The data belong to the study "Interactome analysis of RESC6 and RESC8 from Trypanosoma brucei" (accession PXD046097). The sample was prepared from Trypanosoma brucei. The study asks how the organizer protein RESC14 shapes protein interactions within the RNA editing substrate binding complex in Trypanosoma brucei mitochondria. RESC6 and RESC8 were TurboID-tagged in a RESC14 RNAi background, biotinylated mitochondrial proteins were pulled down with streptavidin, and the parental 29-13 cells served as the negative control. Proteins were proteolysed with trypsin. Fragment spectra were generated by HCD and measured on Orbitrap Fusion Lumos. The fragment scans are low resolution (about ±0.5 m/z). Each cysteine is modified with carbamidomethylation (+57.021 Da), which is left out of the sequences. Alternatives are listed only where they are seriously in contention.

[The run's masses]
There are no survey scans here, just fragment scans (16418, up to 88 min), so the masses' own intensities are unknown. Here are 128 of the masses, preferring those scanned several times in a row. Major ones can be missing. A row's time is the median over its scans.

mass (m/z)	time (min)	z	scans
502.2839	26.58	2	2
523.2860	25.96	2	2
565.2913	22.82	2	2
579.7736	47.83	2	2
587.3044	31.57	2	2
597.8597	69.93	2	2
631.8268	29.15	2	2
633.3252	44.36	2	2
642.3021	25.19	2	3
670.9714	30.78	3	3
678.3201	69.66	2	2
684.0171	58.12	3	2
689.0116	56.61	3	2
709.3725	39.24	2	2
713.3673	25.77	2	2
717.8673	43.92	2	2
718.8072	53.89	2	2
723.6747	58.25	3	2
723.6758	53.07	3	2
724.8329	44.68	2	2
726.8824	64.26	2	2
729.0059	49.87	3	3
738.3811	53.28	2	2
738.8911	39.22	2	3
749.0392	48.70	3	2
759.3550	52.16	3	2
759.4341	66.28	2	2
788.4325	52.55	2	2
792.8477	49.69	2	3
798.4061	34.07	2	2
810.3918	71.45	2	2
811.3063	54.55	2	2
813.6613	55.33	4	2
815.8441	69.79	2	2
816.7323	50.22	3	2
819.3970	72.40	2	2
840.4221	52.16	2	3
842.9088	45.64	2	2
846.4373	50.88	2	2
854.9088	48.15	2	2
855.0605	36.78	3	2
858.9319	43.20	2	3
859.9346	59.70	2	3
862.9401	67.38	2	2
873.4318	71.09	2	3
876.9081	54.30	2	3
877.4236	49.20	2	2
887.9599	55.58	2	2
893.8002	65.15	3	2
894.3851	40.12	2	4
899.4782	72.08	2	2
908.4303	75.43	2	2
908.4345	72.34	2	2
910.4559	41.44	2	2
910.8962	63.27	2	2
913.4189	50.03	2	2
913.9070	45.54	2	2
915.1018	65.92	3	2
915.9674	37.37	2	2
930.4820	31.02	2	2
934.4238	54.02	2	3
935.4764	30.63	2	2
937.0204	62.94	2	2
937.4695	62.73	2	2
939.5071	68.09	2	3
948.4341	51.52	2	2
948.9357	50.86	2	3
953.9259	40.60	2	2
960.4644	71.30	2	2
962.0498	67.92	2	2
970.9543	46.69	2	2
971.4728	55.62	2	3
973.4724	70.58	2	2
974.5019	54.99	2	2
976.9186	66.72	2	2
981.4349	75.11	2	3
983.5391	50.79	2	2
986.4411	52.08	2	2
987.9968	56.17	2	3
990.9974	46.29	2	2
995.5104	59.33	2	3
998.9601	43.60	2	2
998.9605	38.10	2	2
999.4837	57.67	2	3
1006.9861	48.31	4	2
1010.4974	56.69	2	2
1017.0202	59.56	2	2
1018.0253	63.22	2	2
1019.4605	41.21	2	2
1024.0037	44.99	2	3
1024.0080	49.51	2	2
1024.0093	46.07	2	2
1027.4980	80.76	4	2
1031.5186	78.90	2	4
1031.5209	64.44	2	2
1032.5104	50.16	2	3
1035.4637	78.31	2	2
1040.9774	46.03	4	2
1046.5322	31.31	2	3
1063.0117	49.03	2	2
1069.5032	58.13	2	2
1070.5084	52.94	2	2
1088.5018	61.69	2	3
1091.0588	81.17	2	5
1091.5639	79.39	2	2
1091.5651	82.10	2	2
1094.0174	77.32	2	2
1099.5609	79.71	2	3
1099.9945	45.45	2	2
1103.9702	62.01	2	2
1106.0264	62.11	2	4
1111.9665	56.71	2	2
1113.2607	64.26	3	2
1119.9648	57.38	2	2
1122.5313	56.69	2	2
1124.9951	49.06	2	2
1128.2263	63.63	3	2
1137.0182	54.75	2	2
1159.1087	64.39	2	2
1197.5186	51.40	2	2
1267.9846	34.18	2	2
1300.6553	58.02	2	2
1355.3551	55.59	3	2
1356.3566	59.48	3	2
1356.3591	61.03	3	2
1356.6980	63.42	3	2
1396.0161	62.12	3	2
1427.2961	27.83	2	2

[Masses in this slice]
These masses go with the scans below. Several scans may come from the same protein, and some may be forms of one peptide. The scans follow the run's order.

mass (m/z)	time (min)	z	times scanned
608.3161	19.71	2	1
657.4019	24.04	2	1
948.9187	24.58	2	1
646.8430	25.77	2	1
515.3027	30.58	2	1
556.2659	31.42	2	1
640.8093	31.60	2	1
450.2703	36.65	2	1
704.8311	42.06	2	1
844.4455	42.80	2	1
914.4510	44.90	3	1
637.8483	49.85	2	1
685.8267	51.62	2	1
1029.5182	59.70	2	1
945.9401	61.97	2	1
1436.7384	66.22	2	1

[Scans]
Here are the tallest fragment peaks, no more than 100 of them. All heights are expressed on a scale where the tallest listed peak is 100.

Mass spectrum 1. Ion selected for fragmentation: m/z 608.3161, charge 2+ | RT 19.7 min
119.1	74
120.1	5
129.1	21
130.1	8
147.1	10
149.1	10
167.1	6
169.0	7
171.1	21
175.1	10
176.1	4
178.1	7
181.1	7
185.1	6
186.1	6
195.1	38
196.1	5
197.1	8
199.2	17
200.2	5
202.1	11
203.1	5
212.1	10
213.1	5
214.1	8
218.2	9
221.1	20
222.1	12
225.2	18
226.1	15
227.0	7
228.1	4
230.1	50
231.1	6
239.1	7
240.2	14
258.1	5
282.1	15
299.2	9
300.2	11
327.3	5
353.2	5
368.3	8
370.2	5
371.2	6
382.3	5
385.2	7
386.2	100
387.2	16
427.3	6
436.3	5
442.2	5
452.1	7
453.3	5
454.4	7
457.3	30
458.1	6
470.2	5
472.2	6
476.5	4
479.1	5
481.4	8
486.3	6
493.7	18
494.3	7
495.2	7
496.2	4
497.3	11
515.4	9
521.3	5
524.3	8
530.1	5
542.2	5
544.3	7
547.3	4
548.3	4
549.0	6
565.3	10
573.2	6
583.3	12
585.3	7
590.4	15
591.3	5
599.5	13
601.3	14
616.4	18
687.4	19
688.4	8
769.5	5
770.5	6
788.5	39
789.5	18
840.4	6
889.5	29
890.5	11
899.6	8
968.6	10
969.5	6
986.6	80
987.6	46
Peptide call: TQPTTATEPAAK
Est. probability: 99%
Explained peaks: y1-H2O (129.1), y1 (147.1), a2 (202.1), b2-H2O (212.1), y2 (218.2), b2 (230.1), a3 (299.2), b3 (327.3), y4-H2O (368.3), y4 (386.2), y4 iso1 (387.2), y5-H2O (497.3), y5 (515.4), b6-NH3 (583.3), p-H2O^2+ (599.5), y6 (616.4), y7 (687.4), y7 iso1 (688.4), y8-H2O (770.5), y8 (788.5), y8 iso1 (789.5), y9 (889.5), y9 iso1 (890.5), y10-H2O (968.6), y10 (986.6), y10 iso1 (987.6)

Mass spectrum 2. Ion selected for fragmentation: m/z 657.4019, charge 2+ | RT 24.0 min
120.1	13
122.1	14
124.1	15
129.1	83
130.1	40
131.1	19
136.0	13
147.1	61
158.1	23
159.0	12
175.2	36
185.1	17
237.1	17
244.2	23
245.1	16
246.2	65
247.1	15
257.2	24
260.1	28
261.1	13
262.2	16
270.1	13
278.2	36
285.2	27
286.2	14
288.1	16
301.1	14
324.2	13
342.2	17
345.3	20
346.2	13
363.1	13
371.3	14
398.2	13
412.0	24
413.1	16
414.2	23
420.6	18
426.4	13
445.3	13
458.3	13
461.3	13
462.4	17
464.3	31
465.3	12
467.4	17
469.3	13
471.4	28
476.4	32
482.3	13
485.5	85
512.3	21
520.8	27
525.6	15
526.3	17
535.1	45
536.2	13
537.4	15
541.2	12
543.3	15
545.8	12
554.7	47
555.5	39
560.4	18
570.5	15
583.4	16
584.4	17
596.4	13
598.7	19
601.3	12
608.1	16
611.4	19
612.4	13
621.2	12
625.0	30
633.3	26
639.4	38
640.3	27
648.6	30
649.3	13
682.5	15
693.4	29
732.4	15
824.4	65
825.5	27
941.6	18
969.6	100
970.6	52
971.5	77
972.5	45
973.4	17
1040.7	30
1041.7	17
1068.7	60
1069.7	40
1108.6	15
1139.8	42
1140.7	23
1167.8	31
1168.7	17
Peptide call: KRVQVAGTEVVK
Est. probability: 99%
Explained peaks: y1-H2O (129.1), y1 (147.1), y2 (246.2), b2 (285.2), y3 (345.3), b9^2+ (485.5), b4 (512.3), b10^2+ (535.1), a5 (583.4), b5 (611.4), p-H2O^2+ (648.6), b6 (682.5), b9 (969.6), b9 iso1 (970.6), b10 (1068.7), b10 iso1 (1069.7), b11 (1167.8)

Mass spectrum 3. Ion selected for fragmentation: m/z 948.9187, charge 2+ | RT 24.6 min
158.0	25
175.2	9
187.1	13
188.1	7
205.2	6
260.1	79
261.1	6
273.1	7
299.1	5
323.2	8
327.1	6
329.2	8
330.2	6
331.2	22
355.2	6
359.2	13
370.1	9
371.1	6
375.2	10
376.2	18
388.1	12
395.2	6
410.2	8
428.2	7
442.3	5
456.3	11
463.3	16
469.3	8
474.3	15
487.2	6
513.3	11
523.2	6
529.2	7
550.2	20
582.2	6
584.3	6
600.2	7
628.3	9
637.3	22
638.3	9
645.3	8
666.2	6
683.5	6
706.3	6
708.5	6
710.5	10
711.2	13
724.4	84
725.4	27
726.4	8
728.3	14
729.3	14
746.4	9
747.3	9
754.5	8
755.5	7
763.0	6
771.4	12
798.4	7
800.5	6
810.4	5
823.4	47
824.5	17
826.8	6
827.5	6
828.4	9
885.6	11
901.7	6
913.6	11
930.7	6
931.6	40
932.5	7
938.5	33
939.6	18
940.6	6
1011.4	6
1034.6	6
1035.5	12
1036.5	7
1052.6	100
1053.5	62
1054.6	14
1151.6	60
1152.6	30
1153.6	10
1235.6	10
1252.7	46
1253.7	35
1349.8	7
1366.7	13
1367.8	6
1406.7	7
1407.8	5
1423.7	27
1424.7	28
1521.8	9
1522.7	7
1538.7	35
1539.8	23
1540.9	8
Peptide call: SGDVDGNTVNDVSSSSGGSR
Est. probability: 99%
Explained peaks: y1 (175.2), b3 (260.1), a4 (331.2), b4 (359.2), y4 (376.2), b5-H2O (456.3), y5 (463.3), b5 (474.3), b6-H2O (513.3), y6 (550.2), b7-NH3 (628.3), y7 (637.3), y7 iso1 (638.3), b7 (645.3), y8 (724.4), y8 iso1 (725.4), b8-H2O (728.3), b8 (746.4), y9 (823.4), y9 iso1 (824.5), b9-NH3 (828.4), y10 (938.5), y10 iso1 (939.6), y11-H2O (1034.6), y11-NH3 (1035.5), y11-NH3 iso1 (1036.5), y11 (1052.6), y11 iso1 (1053.5), y12 (1151.6), y12 iso1 (1152.6), y13-NH3 (1235.6), y13 (1252.7), y13 iso1 (1253.7), y14 (1366.7), y14 iso1 (1367.8), y15 (1423.7), y15 iso1 (1424.7), b16 (1521.8), b16 iso1 (1522.7), y16 (1538.7), y16 iso1 (1539.8)

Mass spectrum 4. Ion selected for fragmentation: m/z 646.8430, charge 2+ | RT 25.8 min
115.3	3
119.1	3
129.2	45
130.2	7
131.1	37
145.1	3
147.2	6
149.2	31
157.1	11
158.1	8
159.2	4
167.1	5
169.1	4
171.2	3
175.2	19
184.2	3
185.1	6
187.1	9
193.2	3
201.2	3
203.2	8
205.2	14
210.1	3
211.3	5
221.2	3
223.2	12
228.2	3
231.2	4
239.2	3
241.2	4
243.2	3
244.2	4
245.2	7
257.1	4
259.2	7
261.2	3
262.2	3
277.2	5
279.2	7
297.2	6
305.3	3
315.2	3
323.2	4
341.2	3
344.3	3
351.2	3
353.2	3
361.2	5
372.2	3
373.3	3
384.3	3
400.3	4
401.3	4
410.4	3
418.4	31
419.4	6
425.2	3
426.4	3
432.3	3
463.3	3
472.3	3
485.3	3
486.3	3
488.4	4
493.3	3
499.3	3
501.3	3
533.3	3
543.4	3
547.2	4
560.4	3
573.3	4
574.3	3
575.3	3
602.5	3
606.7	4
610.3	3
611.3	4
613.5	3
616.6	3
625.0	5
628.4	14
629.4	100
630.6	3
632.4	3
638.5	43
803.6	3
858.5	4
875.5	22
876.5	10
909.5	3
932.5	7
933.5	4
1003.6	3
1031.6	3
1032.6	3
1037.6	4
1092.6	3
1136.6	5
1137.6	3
Peptide call: RVQTFQDGVSR
Est. probability: 99%
Explained peaks: a1 (129.2), y1-H2O (157.1), y1 (175.2), a2 (228.2), b2-NH3 (239.2), y2-H2O (244.2), y2-NH3 (245.2), y3 (361.2), b3 (384.3), y4-H2O (400.3), y4 (418.4), y4 iso1 (419.4), b4 (485.3), y5 (533.3), b5 (632.4), b7-NH3 (858.5), b7 (875.5), b7 iso1 (876.5), y8 (909.5), b8 (932.5), b8 iso1 (933.5), b9 (1031.6), y9 (1037.6), y10 (1136.6), y10 iso1 (1137.6)

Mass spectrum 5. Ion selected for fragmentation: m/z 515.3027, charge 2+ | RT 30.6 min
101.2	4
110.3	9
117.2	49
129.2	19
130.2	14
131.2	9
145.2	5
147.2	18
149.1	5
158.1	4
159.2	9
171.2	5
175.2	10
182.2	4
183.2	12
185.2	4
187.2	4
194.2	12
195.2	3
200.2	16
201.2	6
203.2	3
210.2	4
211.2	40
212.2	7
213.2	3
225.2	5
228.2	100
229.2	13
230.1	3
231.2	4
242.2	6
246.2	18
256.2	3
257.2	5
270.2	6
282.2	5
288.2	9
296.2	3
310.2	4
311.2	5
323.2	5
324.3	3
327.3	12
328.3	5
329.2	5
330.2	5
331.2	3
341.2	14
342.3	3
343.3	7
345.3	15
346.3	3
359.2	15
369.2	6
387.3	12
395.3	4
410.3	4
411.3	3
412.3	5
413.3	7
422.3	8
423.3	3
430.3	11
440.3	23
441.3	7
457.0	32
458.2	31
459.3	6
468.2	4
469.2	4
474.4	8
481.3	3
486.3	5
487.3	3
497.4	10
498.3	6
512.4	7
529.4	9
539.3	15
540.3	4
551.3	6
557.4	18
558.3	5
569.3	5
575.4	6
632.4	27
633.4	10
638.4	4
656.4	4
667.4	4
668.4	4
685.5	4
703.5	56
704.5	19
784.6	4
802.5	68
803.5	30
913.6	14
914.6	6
Relative to scan 2, this peptide measures about 284.20 Da lighter. The peaks in common include scan 2's y1, y2 and y3. Moved by the same mass: that scan's b4 to 228.2 (b2 here), b5 to 327.3 (b3 here).
Peptide call: VQVAGTEVVK
Est. probability: 99%
Explained peaks: y1-H2O (129.2), y1 (147.2), a2 (200.2), b2-H2O (210.2), b2-NH3 (211.2), b2 (228.2), y2 (246.2), y5^2+ (288.2), b3-NH3 (310.2), b3 (327.3), y3 (345.3), y9-H2O^2+ (457.0), y4 (474.4), b6-NH3 (539.3), b6-NH3 iso1 (540.3), y5-H2O (557.4), y5 (575.4), y6 (632.4), y6 iso1 (633.4), b7-H2O (667.4), y7 (703.5), y7 iso1 (704.5), y8 (802.5), y8 iso1 (803.5), y9-NH3 (913.6), y9-NH3 iso1 (914.6)

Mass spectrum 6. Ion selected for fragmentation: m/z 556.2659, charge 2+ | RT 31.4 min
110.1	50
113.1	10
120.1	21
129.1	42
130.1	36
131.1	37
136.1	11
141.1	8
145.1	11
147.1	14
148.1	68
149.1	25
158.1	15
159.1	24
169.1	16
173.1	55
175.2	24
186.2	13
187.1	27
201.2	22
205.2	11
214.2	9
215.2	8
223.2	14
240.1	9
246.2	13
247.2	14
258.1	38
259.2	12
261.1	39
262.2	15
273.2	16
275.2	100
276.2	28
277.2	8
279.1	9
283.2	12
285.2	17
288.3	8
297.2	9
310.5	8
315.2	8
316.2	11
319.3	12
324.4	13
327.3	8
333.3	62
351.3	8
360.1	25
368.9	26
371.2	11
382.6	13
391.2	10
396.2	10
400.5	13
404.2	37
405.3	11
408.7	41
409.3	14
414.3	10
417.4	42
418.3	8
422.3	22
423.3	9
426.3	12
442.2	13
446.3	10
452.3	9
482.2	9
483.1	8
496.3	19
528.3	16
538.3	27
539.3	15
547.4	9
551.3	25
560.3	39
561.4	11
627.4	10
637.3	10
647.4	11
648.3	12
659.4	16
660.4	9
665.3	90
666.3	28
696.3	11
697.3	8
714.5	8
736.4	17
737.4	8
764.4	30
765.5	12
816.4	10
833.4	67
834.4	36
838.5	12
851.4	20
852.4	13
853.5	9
Peptide call: unknown

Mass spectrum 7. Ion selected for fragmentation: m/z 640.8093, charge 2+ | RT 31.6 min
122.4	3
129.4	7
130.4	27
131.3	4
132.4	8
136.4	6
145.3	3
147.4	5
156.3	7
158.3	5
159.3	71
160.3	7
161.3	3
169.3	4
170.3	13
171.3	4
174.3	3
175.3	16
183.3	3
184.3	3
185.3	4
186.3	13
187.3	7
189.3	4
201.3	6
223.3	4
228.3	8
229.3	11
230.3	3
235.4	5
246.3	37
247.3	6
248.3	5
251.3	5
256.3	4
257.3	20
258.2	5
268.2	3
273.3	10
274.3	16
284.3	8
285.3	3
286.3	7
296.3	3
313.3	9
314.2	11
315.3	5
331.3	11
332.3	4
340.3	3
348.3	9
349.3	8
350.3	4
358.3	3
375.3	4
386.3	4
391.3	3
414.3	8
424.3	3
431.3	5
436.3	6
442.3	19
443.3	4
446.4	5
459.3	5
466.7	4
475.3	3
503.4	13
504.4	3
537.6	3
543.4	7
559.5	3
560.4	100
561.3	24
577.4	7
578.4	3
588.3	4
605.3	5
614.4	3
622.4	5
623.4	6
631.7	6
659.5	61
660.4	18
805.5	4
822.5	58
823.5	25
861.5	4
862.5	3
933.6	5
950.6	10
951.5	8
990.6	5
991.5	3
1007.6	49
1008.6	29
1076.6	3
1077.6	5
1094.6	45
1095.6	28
Peptide call: not identified

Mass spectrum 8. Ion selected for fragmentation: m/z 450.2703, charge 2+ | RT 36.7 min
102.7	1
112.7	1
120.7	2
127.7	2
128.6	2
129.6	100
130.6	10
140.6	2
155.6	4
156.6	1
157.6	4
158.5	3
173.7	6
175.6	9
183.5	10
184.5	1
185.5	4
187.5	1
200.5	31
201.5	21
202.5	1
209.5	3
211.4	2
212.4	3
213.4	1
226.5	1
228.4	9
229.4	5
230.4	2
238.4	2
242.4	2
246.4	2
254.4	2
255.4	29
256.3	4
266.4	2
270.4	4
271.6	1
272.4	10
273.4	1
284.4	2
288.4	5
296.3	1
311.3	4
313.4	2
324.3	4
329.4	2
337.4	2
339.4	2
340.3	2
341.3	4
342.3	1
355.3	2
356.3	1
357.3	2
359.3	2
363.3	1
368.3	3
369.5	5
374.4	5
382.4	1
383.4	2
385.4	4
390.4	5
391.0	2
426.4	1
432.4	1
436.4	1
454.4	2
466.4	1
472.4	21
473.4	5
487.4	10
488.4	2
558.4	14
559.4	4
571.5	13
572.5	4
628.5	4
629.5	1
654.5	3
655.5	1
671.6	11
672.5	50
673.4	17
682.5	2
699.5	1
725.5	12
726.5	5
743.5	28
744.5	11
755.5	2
Peptide call: EVLALQAR
Est. probability: 85%
Alternative assignments: AGVLMRPR - 10%
More than one sequence is compatible with the scan.
Explained peaks (best match): y2 (246.4), b3-H2O (324.3), y3-NH3 (357.3), y3 (374.4), a4 (385.4), y4 (487.4), y4 iso1 (488.4), y5 (558.4), y5 iso1 (559.4), y6 (671.6), b7 (725.5), b7 iso1 (726.5)

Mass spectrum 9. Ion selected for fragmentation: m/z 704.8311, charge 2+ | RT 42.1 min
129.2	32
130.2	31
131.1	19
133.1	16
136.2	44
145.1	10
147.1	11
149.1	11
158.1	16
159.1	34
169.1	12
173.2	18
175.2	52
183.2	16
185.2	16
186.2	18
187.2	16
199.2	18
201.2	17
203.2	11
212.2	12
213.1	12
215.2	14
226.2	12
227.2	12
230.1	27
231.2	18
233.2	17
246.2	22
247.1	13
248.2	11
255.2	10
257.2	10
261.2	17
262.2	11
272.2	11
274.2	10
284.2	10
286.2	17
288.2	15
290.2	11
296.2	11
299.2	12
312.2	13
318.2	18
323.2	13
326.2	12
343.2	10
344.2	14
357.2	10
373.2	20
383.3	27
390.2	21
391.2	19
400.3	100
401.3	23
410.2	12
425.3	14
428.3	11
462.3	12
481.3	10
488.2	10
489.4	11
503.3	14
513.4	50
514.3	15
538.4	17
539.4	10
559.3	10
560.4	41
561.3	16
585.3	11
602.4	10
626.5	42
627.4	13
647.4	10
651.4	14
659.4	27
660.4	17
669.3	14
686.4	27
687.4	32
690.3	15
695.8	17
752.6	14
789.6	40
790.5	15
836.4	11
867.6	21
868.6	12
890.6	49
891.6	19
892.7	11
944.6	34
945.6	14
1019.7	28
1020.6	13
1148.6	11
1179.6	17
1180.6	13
Peptide call: NDCETYLLPQR
Est. probability: 99%
Explained peaks: immonium Y (136.2), y1 (175.2), b2-H2O (212.2), b2-NH3 (213.1), b2 (230.1), y2-NH3 (286.2), b3-NH3 (373.2), y3-NH3 (383.3), b3 (390.2), y3 (400.3), y3 iso1 (401.3), y4 (513.4), y4 iso1 (514.3), y5 (626.5), y5 iso1 (627.4), p-H2O^2+ (695.8), y6 (789.6), y6 iso1 (790.5), y7 (890.6), y7 iso1 (891.6), y8 (1019.7), y8 iso1 (1020.6), y9 (1179.6), y9 iso1 (1180.6)

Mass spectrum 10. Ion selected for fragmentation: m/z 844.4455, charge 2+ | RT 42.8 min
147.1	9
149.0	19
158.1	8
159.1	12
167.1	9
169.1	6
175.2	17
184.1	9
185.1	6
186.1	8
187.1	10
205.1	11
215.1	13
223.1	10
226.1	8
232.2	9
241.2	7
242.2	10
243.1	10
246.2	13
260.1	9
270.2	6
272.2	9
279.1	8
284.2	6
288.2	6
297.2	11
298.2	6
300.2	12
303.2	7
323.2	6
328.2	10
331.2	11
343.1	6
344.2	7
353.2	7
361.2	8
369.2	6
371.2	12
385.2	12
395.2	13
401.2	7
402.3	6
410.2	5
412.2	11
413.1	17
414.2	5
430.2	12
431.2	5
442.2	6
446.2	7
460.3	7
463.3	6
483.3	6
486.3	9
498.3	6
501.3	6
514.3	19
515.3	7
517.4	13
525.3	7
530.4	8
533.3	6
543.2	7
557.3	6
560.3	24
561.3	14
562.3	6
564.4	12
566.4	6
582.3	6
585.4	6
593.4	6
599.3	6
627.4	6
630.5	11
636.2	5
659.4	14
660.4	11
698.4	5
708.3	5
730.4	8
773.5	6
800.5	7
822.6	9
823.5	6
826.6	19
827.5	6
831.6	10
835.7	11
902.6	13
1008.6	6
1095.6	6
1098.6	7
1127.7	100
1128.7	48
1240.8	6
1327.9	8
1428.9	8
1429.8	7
Peptide call: QMTSLPQATTVQVAGR
Est. probability: 99%
Explained peaks: y1-NH3 (158.1), y1 (175.2), y2-NH3 (215.1), y2 or a2 (232.2), b2-H2O (242.2), b2 (260.1), y3 (303.2), b3-H2O (343.1), b3-NH3 (344.2), b3 (361.2), y4-NH3 (385.2), b4-H2O (430.2), y5 (530.4), a5 (533.3), b5-H2O (543.2), y11^2+ (564.4), a6 (630.5), y7 (730.4), y8 (831.6), p-H2O^2+ (835.7), y9 (902.6), y11 (1127.7), y11 iso1 (1128.7), y12 (1240.8), y13 (1327.9), y14 (1428.9), y14 iso1 (1429.8)

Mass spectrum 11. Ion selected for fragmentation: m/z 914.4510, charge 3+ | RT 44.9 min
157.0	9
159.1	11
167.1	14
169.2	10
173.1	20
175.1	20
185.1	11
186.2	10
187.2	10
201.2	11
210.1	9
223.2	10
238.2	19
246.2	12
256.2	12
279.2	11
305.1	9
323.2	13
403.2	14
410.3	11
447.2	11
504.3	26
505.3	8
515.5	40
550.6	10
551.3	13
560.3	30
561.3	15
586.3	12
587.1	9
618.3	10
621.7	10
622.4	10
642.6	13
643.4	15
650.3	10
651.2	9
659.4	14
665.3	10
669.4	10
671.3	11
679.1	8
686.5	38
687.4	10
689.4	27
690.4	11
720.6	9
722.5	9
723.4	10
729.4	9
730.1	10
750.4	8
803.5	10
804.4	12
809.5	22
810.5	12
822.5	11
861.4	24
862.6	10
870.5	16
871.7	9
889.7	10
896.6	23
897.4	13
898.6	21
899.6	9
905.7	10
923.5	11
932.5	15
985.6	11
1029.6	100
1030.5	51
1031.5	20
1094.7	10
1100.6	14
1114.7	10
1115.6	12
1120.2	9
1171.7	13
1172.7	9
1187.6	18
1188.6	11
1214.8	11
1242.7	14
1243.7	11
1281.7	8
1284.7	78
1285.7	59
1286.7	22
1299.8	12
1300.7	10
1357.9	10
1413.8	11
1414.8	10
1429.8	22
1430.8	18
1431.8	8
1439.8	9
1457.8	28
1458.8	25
Peptide call: SIFRPPTVSEGAGGTPSAPAGDANTPMR
Est. probability: 99%
Explained peaks: y1 (175.1), b2 (201.2), y3 (403.2), y4 (504.3), y4 iso1 (505.3), y10^2+ (515.5), y5 (618.3), b14^2+ (679.1), y6 (689.4), y6 iso1 (690.4), b15-H2O^2+ (720.6), b15^2+ (729.4), y16^2+ (750.4), y7 (804.4), y8 (861.4), y8 iso1 (862.6), b19-H2O^2+ (896.6), b8 (898.6), b8 iso1 (899.6), b19^2+ (905.7), y9 (932.5), b9 (985.6), y10 (1029.6), y10 iso1 (1030.5), y11 (1100.6), b10 (1114.7), b11 (1171.7), b11 iso1 (1172.7), y12 (1187.6), y12 iso1 (1188.6), a12 (1214.8), b12 (1242.7), b12 iso1 (1243.7), b13-H2O (1281.7), y13 (1284.7), y13 iso1 (1285.7), b13 (1299.8), b13 iso1 (1300.7), b15-H2O (1439.8), b15 (1457.8), b15 iso1 (1458.8)

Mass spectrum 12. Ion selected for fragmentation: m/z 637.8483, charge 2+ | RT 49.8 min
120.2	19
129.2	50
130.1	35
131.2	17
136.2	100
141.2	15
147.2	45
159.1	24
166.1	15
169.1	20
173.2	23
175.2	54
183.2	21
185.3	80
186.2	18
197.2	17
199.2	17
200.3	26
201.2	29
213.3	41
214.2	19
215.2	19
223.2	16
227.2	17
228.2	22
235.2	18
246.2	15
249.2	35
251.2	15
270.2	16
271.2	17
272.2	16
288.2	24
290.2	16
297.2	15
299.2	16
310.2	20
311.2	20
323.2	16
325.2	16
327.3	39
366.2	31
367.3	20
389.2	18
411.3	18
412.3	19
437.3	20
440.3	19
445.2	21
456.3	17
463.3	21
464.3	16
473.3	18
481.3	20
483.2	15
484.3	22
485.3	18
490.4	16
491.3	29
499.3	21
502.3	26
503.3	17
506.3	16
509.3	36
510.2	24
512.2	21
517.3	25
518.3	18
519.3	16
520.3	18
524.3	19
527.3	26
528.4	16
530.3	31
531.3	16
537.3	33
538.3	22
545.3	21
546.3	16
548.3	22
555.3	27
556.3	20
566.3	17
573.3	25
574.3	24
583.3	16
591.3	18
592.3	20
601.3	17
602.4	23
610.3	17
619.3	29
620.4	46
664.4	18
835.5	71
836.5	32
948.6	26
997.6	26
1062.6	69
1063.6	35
Peptide call: IVNLGNFQVDR
Est. probability: 99%
Explained peaks: immonium F (120.2), y1 (175.2), a2 (185.3), b2 (213.3), y2 (290.2), a3 (299.2), b3-NH3 (310.2), b3 (327.3), y3 (389.2), b4 (440.3), y4-H2O (499.3), y4 (517.3), y5 (664.4), y7 (835.5), y7 iso1 (836.5), y8 (948.6), y9 (1062.6), y9 iso1 (1063.6)

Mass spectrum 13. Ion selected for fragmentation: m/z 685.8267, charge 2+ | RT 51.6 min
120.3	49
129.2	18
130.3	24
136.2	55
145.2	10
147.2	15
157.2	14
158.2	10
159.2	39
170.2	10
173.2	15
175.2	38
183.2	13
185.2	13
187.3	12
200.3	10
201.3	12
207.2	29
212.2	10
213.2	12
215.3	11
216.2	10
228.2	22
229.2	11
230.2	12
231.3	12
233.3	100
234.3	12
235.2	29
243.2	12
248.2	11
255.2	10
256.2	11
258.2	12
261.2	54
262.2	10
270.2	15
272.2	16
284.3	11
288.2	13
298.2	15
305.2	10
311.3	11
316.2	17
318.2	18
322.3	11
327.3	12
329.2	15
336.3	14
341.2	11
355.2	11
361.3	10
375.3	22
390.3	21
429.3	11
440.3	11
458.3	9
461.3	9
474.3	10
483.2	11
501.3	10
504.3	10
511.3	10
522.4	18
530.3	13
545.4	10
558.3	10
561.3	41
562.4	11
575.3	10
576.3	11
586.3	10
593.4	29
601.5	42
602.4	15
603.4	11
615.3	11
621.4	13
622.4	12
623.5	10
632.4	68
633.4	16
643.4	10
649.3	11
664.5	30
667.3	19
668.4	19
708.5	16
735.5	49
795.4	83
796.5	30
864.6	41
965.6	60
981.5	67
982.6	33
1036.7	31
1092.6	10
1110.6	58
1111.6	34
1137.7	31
Peptide call: FLEWYAGEAER
Est. probability: 99%
Explained peaks: immonium Y (136.2), y1-H2O (157.2), immonium W (159.2), y1 (175.2), a2 (233.3), b2-H2O (243.2), b2 (261.2), y3 (375.3), b3 (390.3), y4 (504.3), b4-H2O (558.3), y5 (561.3), y5 iso1 (562.4), b4 (576.3), y6-NH3 (615.3), y6 (632.4), y6 iso1 (633.4), y7 (795.4), y7 iso1 (796.5), y8 (981.5), y8 iso1 (982.6), y9-H2O (1092.6), y9 (1110.6), y9 iso1 (1111.6)

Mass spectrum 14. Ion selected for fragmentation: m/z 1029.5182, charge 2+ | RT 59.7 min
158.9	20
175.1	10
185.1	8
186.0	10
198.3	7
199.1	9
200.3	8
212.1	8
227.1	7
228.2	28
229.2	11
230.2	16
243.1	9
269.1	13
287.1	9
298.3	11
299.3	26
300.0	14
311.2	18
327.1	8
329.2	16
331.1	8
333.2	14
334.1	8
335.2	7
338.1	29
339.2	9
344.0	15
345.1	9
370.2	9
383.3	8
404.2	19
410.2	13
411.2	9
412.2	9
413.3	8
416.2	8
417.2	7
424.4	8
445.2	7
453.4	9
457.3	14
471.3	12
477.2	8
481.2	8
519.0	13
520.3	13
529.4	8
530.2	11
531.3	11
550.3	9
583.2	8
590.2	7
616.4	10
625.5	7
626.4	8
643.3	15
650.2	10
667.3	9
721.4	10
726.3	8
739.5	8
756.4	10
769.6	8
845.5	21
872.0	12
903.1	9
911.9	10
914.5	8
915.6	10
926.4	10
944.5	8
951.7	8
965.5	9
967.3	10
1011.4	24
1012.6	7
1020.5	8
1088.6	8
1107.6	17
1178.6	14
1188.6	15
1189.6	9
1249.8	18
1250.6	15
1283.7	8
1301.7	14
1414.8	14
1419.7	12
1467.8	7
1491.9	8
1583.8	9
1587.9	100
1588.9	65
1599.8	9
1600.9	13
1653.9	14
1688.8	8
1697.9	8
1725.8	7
Peptide call: LANATPAGLAAYVYTQDYR
Est. probability: 99%
Explained peaks: y1 (175.1), b2 (185.1), b3 (299.3), y2 (338.1), b4 (370.2), y3 or b5-H2O (453.4), b5 (471.3), b6-H2O (550.3), y10^2+ (625.5), y6 (845.5), y7 (944.5), b11 (951.7), p-H2O^2+ (1020.5), y8 (1107.6), y9 (1178.6), y10 (1249.8), y10 iso1 (1250.6), y12 (1419.7), y14 (1587.9), y14 iso1 (1588.9), y15 (1688.8)

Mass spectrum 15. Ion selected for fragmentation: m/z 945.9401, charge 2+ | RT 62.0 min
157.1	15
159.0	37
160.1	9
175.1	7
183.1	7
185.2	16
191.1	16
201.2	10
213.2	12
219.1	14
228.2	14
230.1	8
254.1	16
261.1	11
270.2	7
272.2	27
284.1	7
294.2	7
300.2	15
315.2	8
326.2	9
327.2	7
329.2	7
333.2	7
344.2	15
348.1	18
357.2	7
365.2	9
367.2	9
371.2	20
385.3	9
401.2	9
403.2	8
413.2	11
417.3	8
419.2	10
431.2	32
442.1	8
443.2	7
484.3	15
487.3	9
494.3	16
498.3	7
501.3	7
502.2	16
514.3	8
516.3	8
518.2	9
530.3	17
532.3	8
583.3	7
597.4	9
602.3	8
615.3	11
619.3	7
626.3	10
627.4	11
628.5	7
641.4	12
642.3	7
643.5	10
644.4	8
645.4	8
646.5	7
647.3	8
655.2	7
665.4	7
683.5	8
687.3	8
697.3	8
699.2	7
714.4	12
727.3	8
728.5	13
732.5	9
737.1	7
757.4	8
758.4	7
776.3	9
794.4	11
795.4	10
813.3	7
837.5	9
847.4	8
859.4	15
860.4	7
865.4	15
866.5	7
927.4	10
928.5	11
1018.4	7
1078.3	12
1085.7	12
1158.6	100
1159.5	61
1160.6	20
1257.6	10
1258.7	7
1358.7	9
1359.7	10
Peptide call: AISMETVPSDMSFEAFK at M+1
Est. probability: 99%
Explained peaks: a2 (157.1), b2 (185.2), b3-H2O (254.1), b3 (272.2), y2 (294.2), y3 (365.2), b4-H2O (385.3), b4 (403.2), y4 (494.3), b5-H2O (514.3), b5 (532.3), b6-H2O (615.3), y5 (641.4), y5 iso1 (642.3), b7-H2O (714.4), y6 (728.5), b7 (732.5), y7 (859.4), y7 iso1 (860.4), y10 (1158.6), y10 iso1 (1159.5), y11 (1257.6), y11 iso1 (1258.7), y12 (1358.7), y12 iso1 (1359.7)

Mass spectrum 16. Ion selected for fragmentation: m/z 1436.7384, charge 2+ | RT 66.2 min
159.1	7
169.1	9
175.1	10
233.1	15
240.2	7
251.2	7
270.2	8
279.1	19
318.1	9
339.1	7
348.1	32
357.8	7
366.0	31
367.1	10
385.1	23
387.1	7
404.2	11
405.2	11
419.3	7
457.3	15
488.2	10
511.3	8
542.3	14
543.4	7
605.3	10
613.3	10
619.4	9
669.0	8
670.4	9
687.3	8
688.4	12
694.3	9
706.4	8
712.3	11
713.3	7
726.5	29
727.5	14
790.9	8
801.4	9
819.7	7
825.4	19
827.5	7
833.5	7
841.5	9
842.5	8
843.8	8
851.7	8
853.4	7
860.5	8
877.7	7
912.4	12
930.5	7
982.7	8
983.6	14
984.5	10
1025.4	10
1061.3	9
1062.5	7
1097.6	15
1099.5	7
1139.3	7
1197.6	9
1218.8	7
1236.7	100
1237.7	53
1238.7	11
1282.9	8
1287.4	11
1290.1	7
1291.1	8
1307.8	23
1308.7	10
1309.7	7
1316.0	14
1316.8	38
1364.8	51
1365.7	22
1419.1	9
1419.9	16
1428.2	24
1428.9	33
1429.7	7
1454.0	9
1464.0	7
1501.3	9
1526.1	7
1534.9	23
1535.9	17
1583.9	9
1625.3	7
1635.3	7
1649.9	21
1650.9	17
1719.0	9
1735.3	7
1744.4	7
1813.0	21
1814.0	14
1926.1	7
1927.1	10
Peptide call: QLPYGSTLSLYDVAGAPGVAADLSHVDR
Est. probability: 99%
Explained peaks: y1 (175.1), b5-NH3 (542.3), y5 (613.3), y6 (726.5), y6 iso1 (727.5), y17^2+ (825.4), y7 (841.5), b8 (860.5), y8 (912.4), b9-NH3 (930.5), y9 (983.6), y9 iso1 (984.5), y12-H2O (1218.8), y12 (1236.7), y12 iso1 (1237.7), y13 (1307.8), y13 iso1 (1308.7), y14 (1364.8), y14 iso1 (1365.7), b13-H2O (1419.9), y16 (1534.9), y16 iso1 (1535.9), y17 (1649.9), y17 iso1 (1650.9), y18 (1813.0), y18 iso1 (1814.0), y19 (1926.1)

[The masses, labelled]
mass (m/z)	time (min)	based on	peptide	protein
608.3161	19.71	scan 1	TQPTTATEPAAK	Tb03.5L5.570
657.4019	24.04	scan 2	KRVQVAGTEVVK	malate dehydrogenase (Q387X2)
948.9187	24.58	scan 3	SGDVDGNTVNDVSSSSGGSR	Tb05.28F8.800
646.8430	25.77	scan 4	RVQTFQDGVSR	J domain-containing protein (Q385T3)
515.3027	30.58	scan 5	VQVAGTEVVK	malate dehydrogenase (Q387X2)
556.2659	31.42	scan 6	no label	-
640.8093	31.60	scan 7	no label	-
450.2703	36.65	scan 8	EVLALQAR	-
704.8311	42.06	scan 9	NDCETYLLPQR	Tb05.28F8.800
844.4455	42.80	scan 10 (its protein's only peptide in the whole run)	QMTSLPQATTVQVAGR	Tb04.29M18.630 (rests on one peptide)
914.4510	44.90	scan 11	SIFRPPTVSEGAGGTPSAPAGDANTPMR	Uncharacterized protein (Q38DK6)
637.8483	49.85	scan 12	IVNLGNFQVDR	J domain-containing protein (Q385T3)
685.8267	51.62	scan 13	FLEWYAGEAER	Aldehyde dehydrogenase, putative (Q38AY7)
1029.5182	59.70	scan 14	LANATPAGLAAYVYTQDYR	Aldehyde dehydrogenase, putative (Q38AY7)
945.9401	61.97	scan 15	AISMETVPSDMSFEAFK at M+1	Tb04.29M18.620
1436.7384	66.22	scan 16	QLPYGSTLSLYDVAGAPGVAADLSHVDR	malate dehydrogenase (Q387X2)

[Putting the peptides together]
- Scans 2, 5 and 16: 3 peptides of malate dehydrogenase (Tb10.61.0980, Q387X2). These scans cover residues 24-51 and 212-223 of its 323 residues.
- Scans 3 and 9: 2 peptides of Uncharacterized protein (Tb05.28F8.800, Q57W22). These scans cover residues 455-474 and 490-500 of its 726 residues.
- Scans 4 and 12: 2 peptides of J domain-containing protein (Tb11.02.2460, Q385T3). These scans cover residues 112-122 and 396-406 of its 443 residues.
- Scans 13 and 14: 2 peptides of Aldehyde dehydrogenase, putative (Tb10.70.0630, Q38AY7). These scans cover residues 194-204 and 486-504 of its 563 residues.